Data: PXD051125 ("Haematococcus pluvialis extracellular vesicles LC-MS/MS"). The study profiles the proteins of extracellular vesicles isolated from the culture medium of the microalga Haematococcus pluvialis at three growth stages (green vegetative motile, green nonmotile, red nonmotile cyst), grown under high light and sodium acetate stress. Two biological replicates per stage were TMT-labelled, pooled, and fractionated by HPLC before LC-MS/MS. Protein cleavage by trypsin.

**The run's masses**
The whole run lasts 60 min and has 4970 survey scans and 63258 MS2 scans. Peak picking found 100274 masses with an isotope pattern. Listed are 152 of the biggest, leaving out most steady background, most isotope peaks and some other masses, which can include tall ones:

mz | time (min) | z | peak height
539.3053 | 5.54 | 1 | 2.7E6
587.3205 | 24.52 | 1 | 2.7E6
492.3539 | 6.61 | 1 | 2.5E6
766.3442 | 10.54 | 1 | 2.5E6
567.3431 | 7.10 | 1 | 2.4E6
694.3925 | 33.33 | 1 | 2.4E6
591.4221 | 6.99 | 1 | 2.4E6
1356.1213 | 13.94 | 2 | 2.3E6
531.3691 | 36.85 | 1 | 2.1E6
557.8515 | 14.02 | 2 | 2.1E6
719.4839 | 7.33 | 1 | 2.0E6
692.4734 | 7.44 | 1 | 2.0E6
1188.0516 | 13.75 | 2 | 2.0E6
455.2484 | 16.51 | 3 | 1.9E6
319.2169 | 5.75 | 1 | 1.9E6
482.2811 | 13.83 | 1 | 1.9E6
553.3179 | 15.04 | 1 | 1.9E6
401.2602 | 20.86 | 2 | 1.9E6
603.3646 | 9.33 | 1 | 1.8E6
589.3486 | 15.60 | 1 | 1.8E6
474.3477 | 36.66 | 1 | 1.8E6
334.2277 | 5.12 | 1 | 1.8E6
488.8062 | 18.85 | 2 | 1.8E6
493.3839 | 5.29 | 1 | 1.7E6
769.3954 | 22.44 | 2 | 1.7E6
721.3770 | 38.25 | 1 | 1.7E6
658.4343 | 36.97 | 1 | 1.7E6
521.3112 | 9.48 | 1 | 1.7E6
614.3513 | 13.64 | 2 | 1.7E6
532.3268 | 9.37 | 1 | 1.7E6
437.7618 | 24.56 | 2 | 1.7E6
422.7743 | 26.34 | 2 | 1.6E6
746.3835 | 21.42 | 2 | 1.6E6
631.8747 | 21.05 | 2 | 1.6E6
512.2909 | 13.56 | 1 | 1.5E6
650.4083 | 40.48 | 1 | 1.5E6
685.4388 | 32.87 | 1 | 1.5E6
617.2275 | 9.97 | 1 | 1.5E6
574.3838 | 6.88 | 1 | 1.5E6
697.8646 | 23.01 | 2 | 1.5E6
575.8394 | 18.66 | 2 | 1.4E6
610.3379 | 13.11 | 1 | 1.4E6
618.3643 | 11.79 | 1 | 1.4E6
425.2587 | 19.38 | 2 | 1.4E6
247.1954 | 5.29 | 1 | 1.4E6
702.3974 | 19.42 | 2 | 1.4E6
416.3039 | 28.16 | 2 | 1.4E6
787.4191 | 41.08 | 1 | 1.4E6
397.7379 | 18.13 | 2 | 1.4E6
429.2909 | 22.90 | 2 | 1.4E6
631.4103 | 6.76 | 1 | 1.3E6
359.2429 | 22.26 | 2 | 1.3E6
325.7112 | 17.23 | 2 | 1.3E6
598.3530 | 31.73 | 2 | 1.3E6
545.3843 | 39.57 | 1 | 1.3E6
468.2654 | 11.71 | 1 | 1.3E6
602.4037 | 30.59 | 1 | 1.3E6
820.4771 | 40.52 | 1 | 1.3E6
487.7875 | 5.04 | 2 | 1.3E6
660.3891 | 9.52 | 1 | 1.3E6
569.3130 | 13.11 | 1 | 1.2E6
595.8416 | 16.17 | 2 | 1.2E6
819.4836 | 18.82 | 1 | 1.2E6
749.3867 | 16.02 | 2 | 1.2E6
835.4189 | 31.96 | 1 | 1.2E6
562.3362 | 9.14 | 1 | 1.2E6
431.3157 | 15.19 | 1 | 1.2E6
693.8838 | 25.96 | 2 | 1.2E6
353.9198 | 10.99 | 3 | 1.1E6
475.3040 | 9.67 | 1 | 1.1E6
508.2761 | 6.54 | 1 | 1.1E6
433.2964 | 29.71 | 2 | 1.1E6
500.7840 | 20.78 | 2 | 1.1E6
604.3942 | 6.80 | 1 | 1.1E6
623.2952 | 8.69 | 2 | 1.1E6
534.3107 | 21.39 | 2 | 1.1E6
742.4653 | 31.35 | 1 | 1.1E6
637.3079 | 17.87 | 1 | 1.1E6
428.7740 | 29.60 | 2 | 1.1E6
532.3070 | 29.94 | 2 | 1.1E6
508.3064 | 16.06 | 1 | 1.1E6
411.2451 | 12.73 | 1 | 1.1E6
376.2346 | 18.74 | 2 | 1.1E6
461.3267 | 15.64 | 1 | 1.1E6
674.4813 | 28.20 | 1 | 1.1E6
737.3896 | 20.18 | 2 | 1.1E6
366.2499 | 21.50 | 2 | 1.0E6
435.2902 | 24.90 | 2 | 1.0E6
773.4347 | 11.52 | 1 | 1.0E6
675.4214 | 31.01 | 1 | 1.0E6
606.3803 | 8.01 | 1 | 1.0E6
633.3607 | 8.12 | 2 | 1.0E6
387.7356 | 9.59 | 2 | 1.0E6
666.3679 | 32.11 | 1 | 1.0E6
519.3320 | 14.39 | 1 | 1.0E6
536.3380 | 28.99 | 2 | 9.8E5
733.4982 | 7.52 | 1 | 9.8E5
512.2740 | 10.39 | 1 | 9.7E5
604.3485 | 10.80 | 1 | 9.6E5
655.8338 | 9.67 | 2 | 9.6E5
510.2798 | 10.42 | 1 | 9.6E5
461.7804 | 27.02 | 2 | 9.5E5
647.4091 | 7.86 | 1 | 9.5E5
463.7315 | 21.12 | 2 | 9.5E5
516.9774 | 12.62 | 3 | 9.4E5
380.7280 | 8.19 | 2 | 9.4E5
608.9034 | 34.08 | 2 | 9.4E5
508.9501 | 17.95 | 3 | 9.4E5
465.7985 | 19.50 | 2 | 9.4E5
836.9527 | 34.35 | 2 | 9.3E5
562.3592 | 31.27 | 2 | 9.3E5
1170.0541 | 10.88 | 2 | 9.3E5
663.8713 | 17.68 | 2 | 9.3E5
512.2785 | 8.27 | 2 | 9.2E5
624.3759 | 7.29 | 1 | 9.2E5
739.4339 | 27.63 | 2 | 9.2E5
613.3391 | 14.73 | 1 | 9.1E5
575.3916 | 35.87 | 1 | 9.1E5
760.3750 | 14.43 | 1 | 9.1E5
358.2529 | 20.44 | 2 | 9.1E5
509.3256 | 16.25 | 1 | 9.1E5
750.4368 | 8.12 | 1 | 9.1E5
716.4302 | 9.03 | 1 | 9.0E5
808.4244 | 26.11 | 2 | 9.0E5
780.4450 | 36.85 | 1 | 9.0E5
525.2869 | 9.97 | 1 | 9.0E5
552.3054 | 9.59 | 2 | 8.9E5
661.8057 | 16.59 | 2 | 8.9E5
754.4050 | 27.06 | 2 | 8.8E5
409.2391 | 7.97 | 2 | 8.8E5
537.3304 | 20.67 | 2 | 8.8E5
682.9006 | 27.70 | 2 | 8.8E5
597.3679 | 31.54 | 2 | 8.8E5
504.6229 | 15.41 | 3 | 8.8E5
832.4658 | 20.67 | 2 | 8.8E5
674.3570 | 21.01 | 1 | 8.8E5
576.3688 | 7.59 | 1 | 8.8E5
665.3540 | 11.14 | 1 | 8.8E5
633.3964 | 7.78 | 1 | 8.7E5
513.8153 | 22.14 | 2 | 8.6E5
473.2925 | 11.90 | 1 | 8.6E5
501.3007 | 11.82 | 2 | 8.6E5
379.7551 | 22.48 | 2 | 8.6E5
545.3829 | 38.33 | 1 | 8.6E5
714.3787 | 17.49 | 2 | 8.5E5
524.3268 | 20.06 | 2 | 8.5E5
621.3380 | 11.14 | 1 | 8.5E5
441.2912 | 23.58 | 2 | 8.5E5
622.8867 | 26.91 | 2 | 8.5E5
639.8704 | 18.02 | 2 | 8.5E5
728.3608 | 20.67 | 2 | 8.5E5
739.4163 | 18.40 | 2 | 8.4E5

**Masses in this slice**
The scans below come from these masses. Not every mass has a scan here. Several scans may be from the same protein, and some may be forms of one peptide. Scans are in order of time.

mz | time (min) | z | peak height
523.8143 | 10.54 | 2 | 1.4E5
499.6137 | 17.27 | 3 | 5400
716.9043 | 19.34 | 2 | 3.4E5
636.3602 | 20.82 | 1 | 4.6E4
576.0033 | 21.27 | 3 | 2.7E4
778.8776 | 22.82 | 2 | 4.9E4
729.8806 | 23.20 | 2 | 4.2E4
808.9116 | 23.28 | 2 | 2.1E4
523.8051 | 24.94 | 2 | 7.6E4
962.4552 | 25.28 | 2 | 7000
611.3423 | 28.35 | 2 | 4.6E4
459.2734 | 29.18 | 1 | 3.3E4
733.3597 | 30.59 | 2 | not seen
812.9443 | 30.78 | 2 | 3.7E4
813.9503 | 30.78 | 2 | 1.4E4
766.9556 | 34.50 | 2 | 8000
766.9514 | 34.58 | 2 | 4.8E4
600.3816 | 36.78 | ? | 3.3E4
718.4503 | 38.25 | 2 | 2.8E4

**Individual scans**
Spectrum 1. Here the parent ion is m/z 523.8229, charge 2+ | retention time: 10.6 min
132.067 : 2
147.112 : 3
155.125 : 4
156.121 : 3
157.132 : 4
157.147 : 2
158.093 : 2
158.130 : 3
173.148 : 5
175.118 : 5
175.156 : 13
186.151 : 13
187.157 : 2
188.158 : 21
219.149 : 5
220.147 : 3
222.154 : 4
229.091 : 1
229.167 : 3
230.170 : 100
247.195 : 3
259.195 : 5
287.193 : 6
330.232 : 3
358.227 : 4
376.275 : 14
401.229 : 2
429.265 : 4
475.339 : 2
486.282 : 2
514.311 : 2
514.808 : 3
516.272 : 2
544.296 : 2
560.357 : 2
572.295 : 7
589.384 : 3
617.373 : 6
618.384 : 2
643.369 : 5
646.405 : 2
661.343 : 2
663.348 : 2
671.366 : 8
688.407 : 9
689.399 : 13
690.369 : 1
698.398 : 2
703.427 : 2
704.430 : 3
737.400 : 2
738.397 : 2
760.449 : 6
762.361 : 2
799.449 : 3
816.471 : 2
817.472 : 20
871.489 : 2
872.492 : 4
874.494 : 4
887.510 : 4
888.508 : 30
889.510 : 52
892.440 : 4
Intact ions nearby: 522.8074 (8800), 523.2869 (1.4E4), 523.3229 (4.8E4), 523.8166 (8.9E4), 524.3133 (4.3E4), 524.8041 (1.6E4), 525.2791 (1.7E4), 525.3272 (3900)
Candidate sequences:
- (tmt)-GAAGSPK(tmt) at M+1: 0.60
Assigned peaks:
ion	m/z
y1	376.275
y3	560.357
y4	617.373
y5	688.407
b1	287.193
b2	358.227
b3	429.265
b4	486.282
a1	259.195
a2	330.232
prec-H2O^2	514.311
prec-NH3^2	514.808
tag ion	230.170

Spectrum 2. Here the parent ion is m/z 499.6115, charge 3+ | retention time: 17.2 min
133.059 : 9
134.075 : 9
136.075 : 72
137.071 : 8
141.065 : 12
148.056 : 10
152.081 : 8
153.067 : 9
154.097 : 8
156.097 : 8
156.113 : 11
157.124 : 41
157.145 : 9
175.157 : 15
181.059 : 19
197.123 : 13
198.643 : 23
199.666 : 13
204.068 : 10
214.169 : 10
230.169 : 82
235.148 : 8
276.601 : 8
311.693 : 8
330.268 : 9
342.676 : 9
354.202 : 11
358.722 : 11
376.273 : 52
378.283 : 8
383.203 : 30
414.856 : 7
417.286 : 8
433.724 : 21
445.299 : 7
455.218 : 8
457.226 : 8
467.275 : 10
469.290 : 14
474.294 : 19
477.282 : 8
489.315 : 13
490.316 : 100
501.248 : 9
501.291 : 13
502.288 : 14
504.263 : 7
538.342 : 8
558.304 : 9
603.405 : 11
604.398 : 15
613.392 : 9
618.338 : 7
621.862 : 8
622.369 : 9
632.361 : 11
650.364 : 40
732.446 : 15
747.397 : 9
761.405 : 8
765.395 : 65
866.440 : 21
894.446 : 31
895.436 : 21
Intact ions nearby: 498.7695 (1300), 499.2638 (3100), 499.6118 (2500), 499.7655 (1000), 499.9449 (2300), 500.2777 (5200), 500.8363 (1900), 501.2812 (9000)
Candidate sequences:
- K(tmt)YEDEINK(tmt): 0.40
Assigned peaks:
ion	m/z
y1	376.273
y2	490.316
y3	603.405
y4	732.446
b3	650.364
b4	765.395
b4^2	383.203
b5	894.446
b6^2	504.263
b3-H2O	632.361
b4-H2O	747.397
a1	330.268
a3	622.369
a5	866.440
imm Y	136.075
tag ion	230.169

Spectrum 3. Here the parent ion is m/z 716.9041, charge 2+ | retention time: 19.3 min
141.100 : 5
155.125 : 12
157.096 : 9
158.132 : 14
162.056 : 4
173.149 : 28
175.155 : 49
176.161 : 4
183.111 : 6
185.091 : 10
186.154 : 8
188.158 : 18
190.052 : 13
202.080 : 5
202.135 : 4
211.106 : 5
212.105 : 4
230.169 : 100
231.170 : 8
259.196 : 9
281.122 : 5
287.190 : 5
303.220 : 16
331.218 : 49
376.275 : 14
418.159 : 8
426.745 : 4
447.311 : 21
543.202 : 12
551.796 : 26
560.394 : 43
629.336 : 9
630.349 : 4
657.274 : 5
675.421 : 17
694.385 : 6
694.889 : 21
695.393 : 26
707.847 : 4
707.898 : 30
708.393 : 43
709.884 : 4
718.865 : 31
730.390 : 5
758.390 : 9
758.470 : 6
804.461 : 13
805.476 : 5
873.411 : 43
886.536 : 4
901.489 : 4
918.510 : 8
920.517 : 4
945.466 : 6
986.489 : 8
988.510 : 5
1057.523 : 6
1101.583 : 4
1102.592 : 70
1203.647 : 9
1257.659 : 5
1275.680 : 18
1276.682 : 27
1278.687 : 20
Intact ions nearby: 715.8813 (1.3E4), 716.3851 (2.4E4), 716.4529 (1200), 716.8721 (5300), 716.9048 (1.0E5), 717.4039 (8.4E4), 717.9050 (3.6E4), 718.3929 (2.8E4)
Candidate sequences:
- (tmt)-TPSNEDIAK(tmt): 0.99
Assigned peaks:
ion	m/z
y1	376.275
y2	447.311
y3	560.394
y4	675.421
y5	804.461
y6	918.510
y8	1102.592
y8^2	551.796
b1	331.218
b4	629.336
b5	758.390
b6	873.411
b7	986.489
b8	1057.523
y6-NH3	901.489
y7-NH3	988.510
a1	303.220
a5	730.390
prec-H2O^2	707.898
prec-NH3^2	708.393
PS-CO internal	157.096
PS internal	185.091
SN internal	202.080
PSNED internal	543.202
tag ion	230.169
tag ion 13C	231.170

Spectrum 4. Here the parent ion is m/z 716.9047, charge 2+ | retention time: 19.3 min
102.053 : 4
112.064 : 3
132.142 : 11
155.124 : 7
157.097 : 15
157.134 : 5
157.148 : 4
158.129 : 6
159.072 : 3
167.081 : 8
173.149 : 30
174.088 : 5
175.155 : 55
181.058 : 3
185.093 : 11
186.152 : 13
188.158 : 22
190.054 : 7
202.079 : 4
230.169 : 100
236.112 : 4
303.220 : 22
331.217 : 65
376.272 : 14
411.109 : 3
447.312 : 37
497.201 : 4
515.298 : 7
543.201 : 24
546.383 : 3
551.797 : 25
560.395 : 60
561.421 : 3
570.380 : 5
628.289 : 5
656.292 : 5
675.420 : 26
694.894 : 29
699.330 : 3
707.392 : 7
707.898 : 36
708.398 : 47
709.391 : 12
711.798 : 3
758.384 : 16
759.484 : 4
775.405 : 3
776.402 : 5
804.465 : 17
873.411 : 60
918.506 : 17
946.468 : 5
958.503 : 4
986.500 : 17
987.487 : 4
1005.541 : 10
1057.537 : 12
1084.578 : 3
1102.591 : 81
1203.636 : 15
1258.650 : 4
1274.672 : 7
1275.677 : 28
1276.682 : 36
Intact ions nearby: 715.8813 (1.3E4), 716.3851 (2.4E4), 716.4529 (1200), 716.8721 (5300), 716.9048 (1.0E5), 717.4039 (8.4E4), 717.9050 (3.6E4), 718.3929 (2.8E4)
Same precursor as scan 3 and at about the same time. The peaks in common include scan 3's y1, y2, y3, y4, y5, y6, y8 and y8^2.
Candidate sequences:
- (tmt)-TPSNEDIAK(tmt): 0.99
Assigned peaks:
ion	m/z
y1	376.272
y2	447.312
y3	560.395
y4	675.420
y5	804.465
y6	918.506
y7	1005.541
y8	1102.591
y8^2	551.797
b1	331.217
b3	515.298
b5	758.384
b6	873.411
b7	986.500
b8	1057.537
y8-H2O	1084.578
a1	303.220
a7	958.503
prec-H2O^2	707.898
PS-CO internal	157.097
PS-H2O internal	167.081
PS internal	185.093
PSNED internal	543.201
tag ion	230.169
prec-H2O^2 13C	708.398

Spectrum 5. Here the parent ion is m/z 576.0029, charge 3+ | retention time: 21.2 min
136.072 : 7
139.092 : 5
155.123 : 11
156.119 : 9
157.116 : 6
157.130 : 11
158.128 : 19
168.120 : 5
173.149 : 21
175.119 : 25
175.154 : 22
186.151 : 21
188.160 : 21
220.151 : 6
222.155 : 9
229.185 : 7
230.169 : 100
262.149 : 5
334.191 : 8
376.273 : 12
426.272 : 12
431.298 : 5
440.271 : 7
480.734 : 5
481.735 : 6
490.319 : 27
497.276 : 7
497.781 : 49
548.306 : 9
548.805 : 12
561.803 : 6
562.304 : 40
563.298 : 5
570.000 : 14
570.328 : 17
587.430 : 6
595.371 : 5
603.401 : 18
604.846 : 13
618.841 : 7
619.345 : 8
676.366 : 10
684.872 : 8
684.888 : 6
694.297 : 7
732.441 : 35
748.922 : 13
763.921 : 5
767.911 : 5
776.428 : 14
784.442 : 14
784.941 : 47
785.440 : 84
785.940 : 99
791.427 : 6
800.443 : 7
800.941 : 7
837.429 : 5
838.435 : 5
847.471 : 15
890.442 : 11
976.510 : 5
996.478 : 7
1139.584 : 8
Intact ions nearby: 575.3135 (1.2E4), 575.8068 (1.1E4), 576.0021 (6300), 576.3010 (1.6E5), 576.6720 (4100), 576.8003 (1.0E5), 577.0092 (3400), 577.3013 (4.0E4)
Candidate sequences:
- (tmt)-K(tmt)YEDEINK(tmt): 0.99
Assigned peaks:
ion	m/z
y1	376.273
y2	490.319
y3	603.401
y4	732.441
y5	847.471
y6	976.510
y7	1139.584
b1	587.430
b3^2	440.271
b4^2	497.781
b5^2	562.304
b6^2	618.841
prec-H2O^3	570.000
prec-NH3^3	570.328
tag ion	230.169
b6^2 13C	619.345

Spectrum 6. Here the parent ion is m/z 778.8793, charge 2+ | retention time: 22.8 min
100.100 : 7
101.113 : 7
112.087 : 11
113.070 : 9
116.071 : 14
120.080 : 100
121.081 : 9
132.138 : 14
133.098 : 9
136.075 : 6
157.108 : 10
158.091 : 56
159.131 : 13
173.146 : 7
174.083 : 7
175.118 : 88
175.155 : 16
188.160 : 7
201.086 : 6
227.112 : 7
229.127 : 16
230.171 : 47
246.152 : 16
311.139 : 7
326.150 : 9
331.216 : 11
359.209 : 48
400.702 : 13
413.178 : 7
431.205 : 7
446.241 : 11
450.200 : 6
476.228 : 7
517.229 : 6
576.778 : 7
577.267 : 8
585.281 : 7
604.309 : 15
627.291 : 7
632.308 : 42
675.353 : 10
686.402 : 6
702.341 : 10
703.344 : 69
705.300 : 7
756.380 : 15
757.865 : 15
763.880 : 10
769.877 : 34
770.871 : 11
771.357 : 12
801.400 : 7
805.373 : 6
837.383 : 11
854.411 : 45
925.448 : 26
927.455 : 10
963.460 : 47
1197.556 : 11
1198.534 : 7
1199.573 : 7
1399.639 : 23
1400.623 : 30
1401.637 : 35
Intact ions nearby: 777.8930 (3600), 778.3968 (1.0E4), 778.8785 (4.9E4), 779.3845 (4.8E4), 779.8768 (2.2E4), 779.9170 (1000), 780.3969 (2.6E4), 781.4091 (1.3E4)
Candidate sequences:
- (tmt)-ESGEAPYFSNAR: 0.99
Assigned peaks:
ion	m/z
y1	175.118
y2	246.152
y7	854.411
y8	925.448
y11	1198.534
b1	359.209
b2	446.241
b4	632.308
b5	703.344
b7	963.460
b9	1197.556
y1-H2O	157.108
y1-NH3	158.091
y2-NH3	229.127
y5-NH3	577.267
y7-NH3	837.383
a1	331.216
a4	604.309
prec-H2O^2	769.877
EA internal	201.086
YF internal	311.139
imm R-NH3	112.087
imm F	120.080
imm Y	136.075
tag ion	230.171

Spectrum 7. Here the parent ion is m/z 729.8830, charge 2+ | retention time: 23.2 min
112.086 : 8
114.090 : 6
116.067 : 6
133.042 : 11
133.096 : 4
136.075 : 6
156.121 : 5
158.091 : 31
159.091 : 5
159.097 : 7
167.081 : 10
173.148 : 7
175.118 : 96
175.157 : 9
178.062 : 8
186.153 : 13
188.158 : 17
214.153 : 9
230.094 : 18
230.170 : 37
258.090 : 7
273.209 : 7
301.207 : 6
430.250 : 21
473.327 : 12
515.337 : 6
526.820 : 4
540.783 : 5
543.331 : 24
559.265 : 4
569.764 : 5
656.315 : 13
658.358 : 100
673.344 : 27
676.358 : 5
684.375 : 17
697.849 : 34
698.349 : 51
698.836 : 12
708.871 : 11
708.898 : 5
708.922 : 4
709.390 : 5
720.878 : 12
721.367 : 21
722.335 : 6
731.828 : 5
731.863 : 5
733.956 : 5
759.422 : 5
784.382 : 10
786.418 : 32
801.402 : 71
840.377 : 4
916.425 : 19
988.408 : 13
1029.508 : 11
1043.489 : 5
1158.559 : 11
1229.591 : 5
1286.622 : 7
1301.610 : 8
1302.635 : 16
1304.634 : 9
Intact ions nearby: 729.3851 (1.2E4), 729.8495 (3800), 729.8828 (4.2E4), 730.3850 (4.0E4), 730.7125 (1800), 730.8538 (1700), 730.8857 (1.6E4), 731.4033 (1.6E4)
Candidate sequences:
- (tmt)-AELDQPC(cam)QLR: 0.99
Assigned peaks:
ion	m/z
y1	175.118
y5	673.344
y6	801.402
y7	916.425
y8	1029.508
y9	1158.559
b1	301.207
b2	430.250
b3	543.331
b4	658.358
b5	786.418
b7	1043.489
y1-NH3	158.091
y4-NH3	559.265
y5-NH3	656.315
y6-NH3	784.382
a1	273.209
a3	515.337
prec-H2O^2	720.878
prec-NH3^2	721.367
PC(cam)-CO internal	230.094
PC(cam) internal	258.090
imm R-NH3	112.086
imm C(cam)	133.042
tag ion	230.170

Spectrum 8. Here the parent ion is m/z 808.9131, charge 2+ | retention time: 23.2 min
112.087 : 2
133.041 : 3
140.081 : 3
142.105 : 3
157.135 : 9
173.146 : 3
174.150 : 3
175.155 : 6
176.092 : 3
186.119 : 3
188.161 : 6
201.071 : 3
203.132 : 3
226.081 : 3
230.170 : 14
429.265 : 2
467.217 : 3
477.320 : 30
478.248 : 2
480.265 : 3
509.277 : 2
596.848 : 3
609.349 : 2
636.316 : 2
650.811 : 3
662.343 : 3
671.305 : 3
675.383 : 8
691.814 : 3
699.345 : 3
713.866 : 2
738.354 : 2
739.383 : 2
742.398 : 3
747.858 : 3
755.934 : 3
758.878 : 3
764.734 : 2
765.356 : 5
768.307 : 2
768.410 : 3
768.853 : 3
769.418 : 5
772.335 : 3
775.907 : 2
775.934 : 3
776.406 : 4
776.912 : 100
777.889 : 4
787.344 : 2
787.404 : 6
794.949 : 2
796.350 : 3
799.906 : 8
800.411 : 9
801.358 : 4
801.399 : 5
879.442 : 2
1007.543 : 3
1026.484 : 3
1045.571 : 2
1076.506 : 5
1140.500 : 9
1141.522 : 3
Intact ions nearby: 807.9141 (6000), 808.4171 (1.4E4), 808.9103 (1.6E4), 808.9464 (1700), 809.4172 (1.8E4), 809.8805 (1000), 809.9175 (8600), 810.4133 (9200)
Candidate sequences:
- (tmt)-DYQELM(ox)N(deam)TK(tmt): 0.98
Assigned peaks:
ion	m/z
y2	477.320
y4	739.383
b3	636.316
b4	765.356
b7	1140.500
y4-CH4SO	675.383
y7-CH4SO	1045.571
b7-CH4SO	1076.506
a2	480.265
prec-CH4SO^2	776.912
prec-H2O^2	799.906
tag ion	230.170
prec-H2O^2 13C	800.411

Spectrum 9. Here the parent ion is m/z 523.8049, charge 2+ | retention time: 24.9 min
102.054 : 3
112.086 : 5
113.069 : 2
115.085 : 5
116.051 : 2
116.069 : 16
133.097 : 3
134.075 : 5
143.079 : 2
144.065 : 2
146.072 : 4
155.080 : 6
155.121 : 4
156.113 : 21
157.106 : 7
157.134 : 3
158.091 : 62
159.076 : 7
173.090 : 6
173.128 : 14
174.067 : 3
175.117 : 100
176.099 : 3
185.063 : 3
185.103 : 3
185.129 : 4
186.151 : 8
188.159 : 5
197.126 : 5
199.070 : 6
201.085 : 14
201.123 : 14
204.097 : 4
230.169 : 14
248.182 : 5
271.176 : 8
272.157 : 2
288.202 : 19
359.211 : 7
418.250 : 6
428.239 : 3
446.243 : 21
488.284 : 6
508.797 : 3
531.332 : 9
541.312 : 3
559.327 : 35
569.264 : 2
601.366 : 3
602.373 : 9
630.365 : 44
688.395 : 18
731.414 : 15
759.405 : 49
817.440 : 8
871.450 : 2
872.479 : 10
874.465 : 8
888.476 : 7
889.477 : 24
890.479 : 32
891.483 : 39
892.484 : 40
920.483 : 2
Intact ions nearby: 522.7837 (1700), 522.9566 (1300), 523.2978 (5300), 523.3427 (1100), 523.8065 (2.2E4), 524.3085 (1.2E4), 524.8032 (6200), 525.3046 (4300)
Candidate sequences:
- (tmt)-ESLAELR: 0.95
Assigned peaks:
ion	m/z
y1	175.117
y2	288.202
y4	488.284
y5	601.366
y6	688.395
b1	359.211
b2	446.243
b3	559.327
b4	630.365
b5	759.405
b6	872.479
y1-NH3	158.091
y2-NH3	271.176
b3-H2O	541.312
a2	418.250
a3	531.332
a4	602.373
a5	731.414
LA-CO internal	157.134
AE-CO internal	173.090
SL-CO internal	173.128
LA internal	185.129
AE internal	201.085
SL internal	201.123
SLA internal	272.157
imm E	102.054
imm R-NH3	112.086
tag ion	230.169

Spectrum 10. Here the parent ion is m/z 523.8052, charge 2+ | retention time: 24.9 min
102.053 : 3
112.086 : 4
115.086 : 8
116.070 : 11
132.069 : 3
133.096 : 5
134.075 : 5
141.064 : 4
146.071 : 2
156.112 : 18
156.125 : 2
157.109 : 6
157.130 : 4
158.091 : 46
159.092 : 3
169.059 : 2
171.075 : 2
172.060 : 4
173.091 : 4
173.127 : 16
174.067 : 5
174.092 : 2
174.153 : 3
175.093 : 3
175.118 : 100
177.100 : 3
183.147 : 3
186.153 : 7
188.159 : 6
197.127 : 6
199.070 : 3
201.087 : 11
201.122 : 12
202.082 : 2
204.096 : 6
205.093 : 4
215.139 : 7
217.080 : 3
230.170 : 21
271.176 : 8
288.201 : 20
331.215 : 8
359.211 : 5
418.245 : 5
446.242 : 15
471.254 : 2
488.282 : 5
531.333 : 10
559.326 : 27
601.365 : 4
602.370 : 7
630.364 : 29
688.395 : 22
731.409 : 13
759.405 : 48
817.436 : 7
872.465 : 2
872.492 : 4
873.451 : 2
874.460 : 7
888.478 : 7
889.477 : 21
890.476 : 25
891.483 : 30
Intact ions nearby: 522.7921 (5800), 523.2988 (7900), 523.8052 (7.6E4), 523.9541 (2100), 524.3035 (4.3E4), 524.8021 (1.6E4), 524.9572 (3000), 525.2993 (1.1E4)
Same precursor as scan 9 and at about the same time. Recurring here: that scan's b4, b5, b6, y1, y2, y4, y5 and y6.
Candidate sequences:
- (tmt)-ESLAELR: 0.95
Assigned peaks:
ion	m/z
y1	175.118
y2	288.201
y4	488.282
y5	601.365
y6	688.395
b1	359.211
b2	446.242
b3	559.326
b4	630.364
b5	759.405
b6	872.492
y1-H2O	157.109
y1-NH3	158.091
y2-NH3	271.176
y4-NH3	471.254
a1	331.215
a2	418.245
a3	531.333
a4	602.370
a5	731.409
AE-CO internal	173.091
SL-CO internal	173.127
AE internal	201.087
SL internal	201.122
imm E	102.053
imm R-NH3	112.086
tag ion	230.170
y1-NH3 13C	159.092

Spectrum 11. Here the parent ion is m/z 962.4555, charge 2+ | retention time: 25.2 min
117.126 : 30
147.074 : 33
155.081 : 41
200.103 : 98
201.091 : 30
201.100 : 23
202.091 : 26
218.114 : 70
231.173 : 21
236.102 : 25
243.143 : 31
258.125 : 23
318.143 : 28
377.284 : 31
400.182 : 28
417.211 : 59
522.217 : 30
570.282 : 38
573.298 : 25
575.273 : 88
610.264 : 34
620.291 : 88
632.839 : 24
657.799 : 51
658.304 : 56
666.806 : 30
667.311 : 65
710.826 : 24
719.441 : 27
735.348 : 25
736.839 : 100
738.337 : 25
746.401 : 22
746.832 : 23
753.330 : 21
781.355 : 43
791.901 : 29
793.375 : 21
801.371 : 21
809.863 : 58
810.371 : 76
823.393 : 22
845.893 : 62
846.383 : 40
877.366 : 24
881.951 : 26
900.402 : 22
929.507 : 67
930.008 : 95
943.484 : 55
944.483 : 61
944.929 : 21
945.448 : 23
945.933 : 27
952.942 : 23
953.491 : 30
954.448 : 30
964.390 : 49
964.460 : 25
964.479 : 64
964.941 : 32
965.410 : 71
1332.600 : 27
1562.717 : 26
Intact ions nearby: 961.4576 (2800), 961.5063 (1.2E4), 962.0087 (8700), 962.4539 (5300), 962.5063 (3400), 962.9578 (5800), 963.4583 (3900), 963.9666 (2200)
Candidate sequences:
- (tmt)-NISC(cam)VRGSDDNDSVR at M+1: 0.35
Assigned peaks:
ion	m/z
y9	964.390
b10^2	667.311
b12	1562.717
y14-H2O^2	781.355
b10-H2O^2	658.304
prec-H2O^2	952.942

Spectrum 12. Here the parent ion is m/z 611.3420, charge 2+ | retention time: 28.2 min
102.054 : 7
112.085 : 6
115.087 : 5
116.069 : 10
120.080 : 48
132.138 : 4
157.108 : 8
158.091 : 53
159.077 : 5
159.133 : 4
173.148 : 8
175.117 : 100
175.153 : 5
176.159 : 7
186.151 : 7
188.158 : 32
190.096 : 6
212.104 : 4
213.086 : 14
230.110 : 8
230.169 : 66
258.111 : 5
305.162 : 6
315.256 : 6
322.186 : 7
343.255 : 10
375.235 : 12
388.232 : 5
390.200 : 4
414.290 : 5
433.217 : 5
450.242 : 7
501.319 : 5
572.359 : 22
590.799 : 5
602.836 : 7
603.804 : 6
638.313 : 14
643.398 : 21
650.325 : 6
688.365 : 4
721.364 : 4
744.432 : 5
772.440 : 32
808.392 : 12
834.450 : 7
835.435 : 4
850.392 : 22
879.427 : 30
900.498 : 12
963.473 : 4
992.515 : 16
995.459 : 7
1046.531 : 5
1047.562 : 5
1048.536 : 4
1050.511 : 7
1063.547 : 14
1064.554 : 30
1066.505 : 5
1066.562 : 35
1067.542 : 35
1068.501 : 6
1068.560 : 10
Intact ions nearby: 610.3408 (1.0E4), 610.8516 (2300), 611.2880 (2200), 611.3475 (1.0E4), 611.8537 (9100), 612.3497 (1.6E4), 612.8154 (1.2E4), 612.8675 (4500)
Candidate sequences:
- (tmt)-LASAAEQFR: 0.99
Assigned peaks:
ion	m/z
y1	175.117
y2	322.186
y3	450.242
y5	650.325
y6	721.364
y7	808.392
y8	879.427
b1	343.255
b2	414.290
b3	501.319
b4	572.359
b5	643.398
b6	772.440
b7	900.498
b8	1047.562
y1-H2O	157.108
y1-NH3	158.091
y2-NH3	305.162
y3-NH3	433.217
a1	315.256
prec-NH3^2	602.836
AS internal	159.077
imm E	102.054
imm R-NH3	112.085
imm F	120.080
tag ion	230.169

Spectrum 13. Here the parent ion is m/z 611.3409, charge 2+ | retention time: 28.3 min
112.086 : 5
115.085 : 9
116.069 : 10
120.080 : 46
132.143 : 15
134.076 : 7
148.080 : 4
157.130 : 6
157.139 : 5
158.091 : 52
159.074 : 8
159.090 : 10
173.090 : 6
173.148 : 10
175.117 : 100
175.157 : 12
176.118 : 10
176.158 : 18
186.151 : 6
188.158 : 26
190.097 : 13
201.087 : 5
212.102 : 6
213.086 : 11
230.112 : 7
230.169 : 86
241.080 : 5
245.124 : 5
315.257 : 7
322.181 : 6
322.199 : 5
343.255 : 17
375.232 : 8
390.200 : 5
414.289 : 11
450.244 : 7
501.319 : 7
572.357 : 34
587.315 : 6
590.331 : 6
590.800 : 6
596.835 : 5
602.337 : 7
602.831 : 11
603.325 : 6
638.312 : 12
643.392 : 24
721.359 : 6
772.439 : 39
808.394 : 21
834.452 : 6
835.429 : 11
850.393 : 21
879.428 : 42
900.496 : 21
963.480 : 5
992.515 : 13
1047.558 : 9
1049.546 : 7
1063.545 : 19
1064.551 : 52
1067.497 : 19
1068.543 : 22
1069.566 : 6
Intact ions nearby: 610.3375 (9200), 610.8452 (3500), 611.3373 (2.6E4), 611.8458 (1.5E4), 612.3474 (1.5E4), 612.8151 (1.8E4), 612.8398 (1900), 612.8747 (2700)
The same precursor as scan 12 and at about the same time. Recurring here: that scan's b7, b8, y1, y2, y3, y6, y7 and y8.
Candidate sequences:
- (tmt)-LASAAEQFR: 0.99
Assigned peaks:
ion	m/z
y1	175.117
y2	322.181
y3	450.244
y6	721.359
y7	808.394
y8	879.428
b1	343.255
b2	414.289
b3	501.319
b4	572.357
b5	643.392
b6	772.439
b7	900.496
b8	1047.558
y1-NH3	158.091
a1	315.257
prec-H2O^2	602.337
prec-NH3^2	602.831
AS internal	159.074
AE-CO internal	173.090
AE internal	201.087
ASA-H2O internal	212.102
ASA internal	230.112
imm R-NH3	112.086
imm F	120.080
tag ion	230.169

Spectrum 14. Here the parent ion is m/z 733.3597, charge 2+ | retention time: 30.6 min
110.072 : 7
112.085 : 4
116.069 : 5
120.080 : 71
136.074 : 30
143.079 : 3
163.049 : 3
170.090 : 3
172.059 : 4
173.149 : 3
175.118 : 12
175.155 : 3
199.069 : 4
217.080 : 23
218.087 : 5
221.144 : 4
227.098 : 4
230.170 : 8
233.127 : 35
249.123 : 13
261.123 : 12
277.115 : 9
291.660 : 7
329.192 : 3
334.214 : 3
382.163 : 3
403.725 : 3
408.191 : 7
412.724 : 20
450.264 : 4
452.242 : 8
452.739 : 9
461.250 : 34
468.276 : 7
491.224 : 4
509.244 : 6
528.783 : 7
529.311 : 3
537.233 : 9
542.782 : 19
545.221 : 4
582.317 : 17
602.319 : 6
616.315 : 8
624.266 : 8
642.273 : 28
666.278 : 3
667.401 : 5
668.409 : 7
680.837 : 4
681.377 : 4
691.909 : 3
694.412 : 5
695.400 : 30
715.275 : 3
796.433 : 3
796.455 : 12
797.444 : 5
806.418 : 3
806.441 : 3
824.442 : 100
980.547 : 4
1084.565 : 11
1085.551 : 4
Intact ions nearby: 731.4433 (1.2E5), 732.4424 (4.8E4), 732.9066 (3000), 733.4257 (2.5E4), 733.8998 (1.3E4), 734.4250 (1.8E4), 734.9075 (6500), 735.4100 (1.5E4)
Candidate sequences:
- (tmt)-THNLEPYFES: 0.99
Assigned peaks:
ion	m/z
y3	382.163
y4	545.221
y5	642.273
b2	468.276
b3	582.317
b4	695.400
b5	824.442
b5^2	412.724
b6^2	461.250
b7	1084.565
b7^2	542.782
b8^2	616.315
b9^2	680.837
y2-H2O	217.080
y5-H2O	624.266
b2-H2O	450.264
b6-H2O^2	452.242
b6-NH3^2	452.739
a4	667.401
PY-CO internal	233.127
FE-CO internal	249.123
PY internal	261.123
FE internal	277.115
PYF internal	408.191
EPYF internal	537.233
imm H	110.072
imm F	120.080
imm Y	136.074
tag ion	230.170

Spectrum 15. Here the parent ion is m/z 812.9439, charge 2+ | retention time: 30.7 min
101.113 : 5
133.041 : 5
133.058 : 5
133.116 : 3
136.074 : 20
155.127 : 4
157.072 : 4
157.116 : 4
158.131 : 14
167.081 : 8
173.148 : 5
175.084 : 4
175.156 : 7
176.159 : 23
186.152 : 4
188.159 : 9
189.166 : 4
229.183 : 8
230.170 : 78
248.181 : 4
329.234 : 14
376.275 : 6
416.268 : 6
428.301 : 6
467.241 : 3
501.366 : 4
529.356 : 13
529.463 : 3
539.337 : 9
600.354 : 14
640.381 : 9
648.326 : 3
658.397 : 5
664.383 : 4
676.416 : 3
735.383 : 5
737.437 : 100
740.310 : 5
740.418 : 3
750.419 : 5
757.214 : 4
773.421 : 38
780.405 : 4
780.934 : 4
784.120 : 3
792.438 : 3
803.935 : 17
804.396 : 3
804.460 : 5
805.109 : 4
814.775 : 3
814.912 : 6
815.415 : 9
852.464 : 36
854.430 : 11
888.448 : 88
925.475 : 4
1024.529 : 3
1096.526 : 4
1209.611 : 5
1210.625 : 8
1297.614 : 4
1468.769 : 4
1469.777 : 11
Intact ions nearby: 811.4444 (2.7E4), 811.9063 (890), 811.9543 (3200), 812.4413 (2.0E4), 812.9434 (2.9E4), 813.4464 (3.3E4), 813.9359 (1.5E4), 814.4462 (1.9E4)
Candidate sequences:
- (tmt)-VSLEDDPTYK(tmt): 0.99
Assigned peaks:
ion	m/z
y1	376.275
y2	539.337
y3	640.381
y4	737.437
y5	852.464
y7	1096.526
y8	1209.611
b1	329.234
b2	416.268
b3	529.356
b4	658.397
b5	773.421
b6	888.448
prec-H2O^2	803.935
imm Y	136.074
tag ion	230.170

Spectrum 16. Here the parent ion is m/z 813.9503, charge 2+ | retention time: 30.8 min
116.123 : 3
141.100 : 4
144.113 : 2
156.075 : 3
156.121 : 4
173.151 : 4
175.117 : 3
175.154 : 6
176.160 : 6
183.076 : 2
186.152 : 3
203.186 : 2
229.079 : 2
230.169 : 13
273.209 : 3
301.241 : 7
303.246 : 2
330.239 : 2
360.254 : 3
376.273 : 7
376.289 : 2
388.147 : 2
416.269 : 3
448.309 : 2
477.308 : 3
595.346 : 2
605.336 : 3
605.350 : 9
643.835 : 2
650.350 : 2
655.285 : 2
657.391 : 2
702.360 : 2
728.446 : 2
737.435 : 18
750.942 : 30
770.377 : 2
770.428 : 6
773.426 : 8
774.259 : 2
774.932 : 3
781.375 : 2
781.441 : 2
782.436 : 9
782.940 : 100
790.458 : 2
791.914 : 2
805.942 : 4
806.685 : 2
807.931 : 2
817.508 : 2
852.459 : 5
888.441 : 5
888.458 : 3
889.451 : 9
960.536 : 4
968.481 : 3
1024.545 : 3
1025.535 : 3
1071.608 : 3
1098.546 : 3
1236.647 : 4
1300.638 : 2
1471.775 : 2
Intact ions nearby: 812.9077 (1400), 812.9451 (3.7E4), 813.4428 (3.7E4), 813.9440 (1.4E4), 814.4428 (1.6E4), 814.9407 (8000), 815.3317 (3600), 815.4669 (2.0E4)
Candidate sequences:
- (tmt)-VSLEDDPTYK(tmt) at M+2: 0.50
Assigned peaks:
ion	m/z
y1	376.273
y4	737.435
y5	852.459
b2	416.269
b5	773.426
b6	888.458
a1	301.241
tag ion	230.169

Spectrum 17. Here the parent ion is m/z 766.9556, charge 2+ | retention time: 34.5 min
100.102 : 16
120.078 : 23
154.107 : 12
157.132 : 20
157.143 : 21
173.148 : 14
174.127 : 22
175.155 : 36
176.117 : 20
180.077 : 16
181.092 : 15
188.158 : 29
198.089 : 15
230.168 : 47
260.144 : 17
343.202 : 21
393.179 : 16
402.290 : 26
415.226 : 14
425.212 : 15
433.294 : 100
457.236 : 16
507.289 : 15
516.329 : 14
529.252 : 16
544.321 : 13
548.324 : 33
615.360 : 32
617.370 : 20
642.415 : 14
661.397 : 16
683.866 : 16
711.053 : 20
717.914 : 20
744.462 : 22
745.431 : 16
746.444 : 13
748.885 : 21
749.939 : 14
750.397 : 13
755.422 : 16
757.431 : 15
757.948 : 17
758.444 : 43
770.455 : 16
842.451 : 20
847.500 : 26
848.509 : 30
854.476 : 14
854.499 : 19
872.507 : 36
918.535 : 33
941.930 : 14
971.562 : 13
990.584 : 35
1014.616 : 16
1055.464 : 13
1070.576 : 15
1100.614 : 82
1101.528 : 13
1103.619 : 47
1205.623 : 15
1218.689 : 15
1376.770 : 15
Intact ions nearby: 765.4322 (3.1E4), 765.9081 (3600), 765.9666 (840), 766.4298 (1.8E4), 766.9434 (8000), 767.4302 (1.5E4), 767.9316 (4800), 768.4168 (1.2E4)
Candidate sequences:
- (tmt)-SINAASVIDGK(tmt): 0.99
Assigned peaks:
ion	m/z
y2	433.294
y3	548.324
y4	661.397
y6	847.500
y7	918.535
y9	1103.619
b3	544.321
b4	615.360
b7	872.507
b9	1100.614
y8-H2O	971.562
b6-H2O	755.422
b7-H2O	854.499
a2	402.290
a3	516.329
prec-H2O^2	757.948
prec-NH3^2	758.444
tag ion	230.168

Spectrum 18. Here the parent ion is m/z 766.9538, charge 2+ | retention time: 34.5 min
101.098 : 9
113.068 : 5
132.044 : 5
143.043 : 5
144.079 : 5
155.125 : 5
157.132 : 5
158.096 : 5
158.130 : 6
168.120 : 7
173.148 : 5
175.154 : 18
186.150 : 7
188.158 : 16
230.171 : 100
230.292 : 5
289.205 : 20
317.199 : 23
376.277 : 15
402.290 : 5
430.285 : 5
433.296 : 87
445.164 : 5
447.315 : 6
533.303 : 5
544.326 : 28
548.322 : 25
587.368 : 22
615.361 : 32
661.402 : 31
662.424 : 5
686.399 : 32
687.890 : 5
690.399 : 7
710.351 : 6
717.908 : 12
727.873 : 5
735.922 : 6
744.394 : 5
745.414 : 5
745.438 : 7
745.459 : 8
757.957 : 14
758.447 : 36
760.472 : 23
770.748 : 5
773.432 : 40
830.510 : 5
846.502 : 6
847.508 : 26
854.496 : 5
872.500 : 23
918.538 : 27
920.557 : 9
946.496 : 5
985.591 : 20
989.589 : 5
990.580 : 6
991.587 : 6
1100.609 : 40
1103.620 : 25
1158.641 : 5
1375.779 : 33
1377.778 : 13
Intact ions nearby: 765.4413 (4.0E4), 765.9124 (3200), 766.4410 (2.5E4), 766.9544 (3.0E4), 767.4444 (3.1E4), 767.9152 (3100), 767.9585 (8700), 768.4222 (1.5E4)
The same precursor as scan 17 and at about the same time. Shared peaks include that scan's b7, b9, y2, y3, y4, y6, y7 and y9.
Candidate sequences:
- (tmt)-SINAASVIDGK(tmt): 0.99
Assigned peaks:
ion	m/z
y1	376.277
y2	433.296
y3	548.322
y4	661.402
y5	760.472
y6	847.508
y7	918.538
y8	989.589
y9	1103.620
b1	317.199
b2	430.285
b3	544.326
b4	615.361
b5	686.399
b6	773.432
b7	872.500
b8	985.591
b9	1100.609
b7-H2O	854.496
a1	289.205
a2	402.290
a4	587.368
a6	745.438
prec-H2O^2	757.957
prec-NH3^2	758.447
tag ion	230.171

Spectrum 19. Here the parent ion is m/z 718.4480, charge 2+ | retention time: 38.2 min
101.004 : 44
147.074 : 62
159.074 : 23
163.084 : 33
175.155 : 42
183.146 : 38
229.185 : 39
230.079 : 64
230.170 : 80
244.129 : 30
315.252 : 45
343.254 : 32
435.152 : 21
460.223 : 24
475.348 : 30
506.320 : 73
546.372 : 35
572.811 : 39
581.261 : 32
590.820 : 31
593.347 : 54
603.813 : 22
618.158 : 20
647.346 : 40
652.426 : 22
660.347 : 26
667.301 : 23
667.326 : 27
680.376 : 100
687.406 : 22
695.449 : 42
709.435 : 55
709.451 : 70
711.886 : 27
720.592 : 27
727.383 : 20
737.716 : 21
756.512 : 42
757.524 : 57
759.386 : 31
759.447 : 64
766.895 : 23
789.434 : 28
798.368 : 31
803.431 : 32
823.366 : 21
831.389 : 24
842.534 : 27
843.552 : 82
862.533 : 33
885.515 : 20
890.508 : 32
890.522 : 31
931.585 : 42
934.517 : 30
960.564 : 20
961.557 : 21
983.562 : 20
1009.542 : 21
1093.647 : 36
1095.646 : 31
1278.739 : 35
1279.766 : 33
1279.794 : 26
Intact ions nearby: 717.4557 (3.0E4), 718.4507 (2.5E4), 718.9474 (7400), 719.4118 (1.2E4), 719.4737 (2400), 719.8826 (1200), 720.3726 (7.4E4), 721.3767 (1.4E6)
Candidate sequences:
- (tmt)-IYSSPLAVK(tmt): 0.70
Assigned peaks:
ion	m/z
y2	475.348
y5	756.512
y6	843.552
y8	1093.647
b1	343.254
b2	506.320
b3	593.347
b4	680.376
b6	890.522
b7	961.557
prec-H2O^2	709.451
tag ion	230.170

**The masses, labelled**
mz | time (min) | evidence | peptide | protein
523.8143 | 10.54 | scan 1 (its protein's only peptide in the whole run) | (tmt)-GAAGSPK(tmt) at M+1 (uncertain) | Uncharacterized protein (A0A699ZGV0), if the peptide is right (rests on one peptide)
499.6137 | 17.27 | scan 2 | K(tmt)YEDEINK(tmt) (only a guess) | KRT1 of Homo sapiens (or a close relative), a contaminant, if the peptide is right
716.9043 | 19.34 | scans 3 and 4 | (tmt)-TPSNEDIAK(tmt) | Uncharacterized protein (A0A699ZJD9)
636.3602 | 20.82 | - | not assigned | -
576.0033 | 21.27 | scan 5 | (tmt)-K(tmt)YEDEINK(tmt) | KRT1 of Homo sapiens (or a close relative), a contaminant
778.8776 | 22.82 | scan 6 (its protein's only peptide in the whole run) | (tmt)-ESGEAPYFSNAR | Protein kinase domain-containing protein (A0A699Z2Z6) (rests on one peptide)
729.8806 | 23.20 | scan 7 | (tmt)-AELDQPC(cam)QLR | Uncharacterized protein (A0A699YRL9)
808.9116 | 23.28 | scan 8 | (tmt)-DYQELM(ox)N(deam)TK(tmt) | KRT1 of Homo sapiens (or a close relative), a contaminant
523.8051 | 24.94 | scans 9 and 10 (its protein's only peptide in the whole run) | (tmt)-ESLAELR | Exonuclease domain-containing protein (A0A699Z0S1) (rests on one peptide)
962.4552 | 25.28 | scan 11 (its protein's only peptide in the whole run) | (tmt)-NISC(cam)VRGSDDNDSVR at M+1 (only a guess) | Uncharacterized protein (A0A699ZGV0), if the peptide is right (rests on one peptide)
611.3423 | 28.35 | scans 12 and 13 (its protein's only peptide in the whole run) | (tmt)-LASAAEQFR | Uncharacterized protein (A0A699ZS19) (rests on one peptide)
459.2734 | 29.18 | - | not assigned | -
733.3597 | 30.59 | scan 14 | (tmt)-THNLEPYFES | KRT1 of Homo sapiens (or a close relative), a contaminant
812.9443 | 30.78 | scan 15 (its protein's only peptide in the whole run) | (tmt)-VSLEDDPTYK(tmt) | U4/U6 small nuclear ribonucleoprotein (A0A6A0AMR4) (rests on one peptide)
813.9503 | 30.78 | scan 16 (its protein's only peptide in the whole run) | (tmt)-VSLEDDPTYK(tmt) at M+2 (uncertain) | U4/U6 small nuclear ribonucleoprotein (A0A6A0AMR4), if the peptide is right (rests on one peptide)
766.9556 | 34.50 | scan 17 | (tmt)-SINAASVIDGK(tmt) | Uncharacterized protein (A0A699ZJD9)
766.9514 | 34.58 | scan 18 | (tmt)-SINAASVIDGK(tmt) | Uncharacterized protein (A0A699ZJD9)
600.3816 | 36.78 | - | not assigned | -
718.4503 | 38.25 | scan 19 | (tmt)-IYSSPLAVK(tmt) (uncertain) | tRNA (guanine(26)-N(2))-dimethyltransferase (A0A699Z4Z0), if the peptide is right

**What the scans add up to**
- Scans 3, 4, 17 and 18: 2 peptides of Uncharacterized protein (HaLaN_19885, A0A699ZJD9, Haematococcus lacustris). These scans cover residues 50-58 and 236-246 of its 365 residues.
- Scans 5, 8 and 14: 3 peptides of Keratin, type II cytoskeletal 1 (KRT1, P04264, Homo sapiens), a common contaminant. These scans cover residues 224-233, 269-276 and 464-472 of its 644 residues. Scan 2 may belong here too.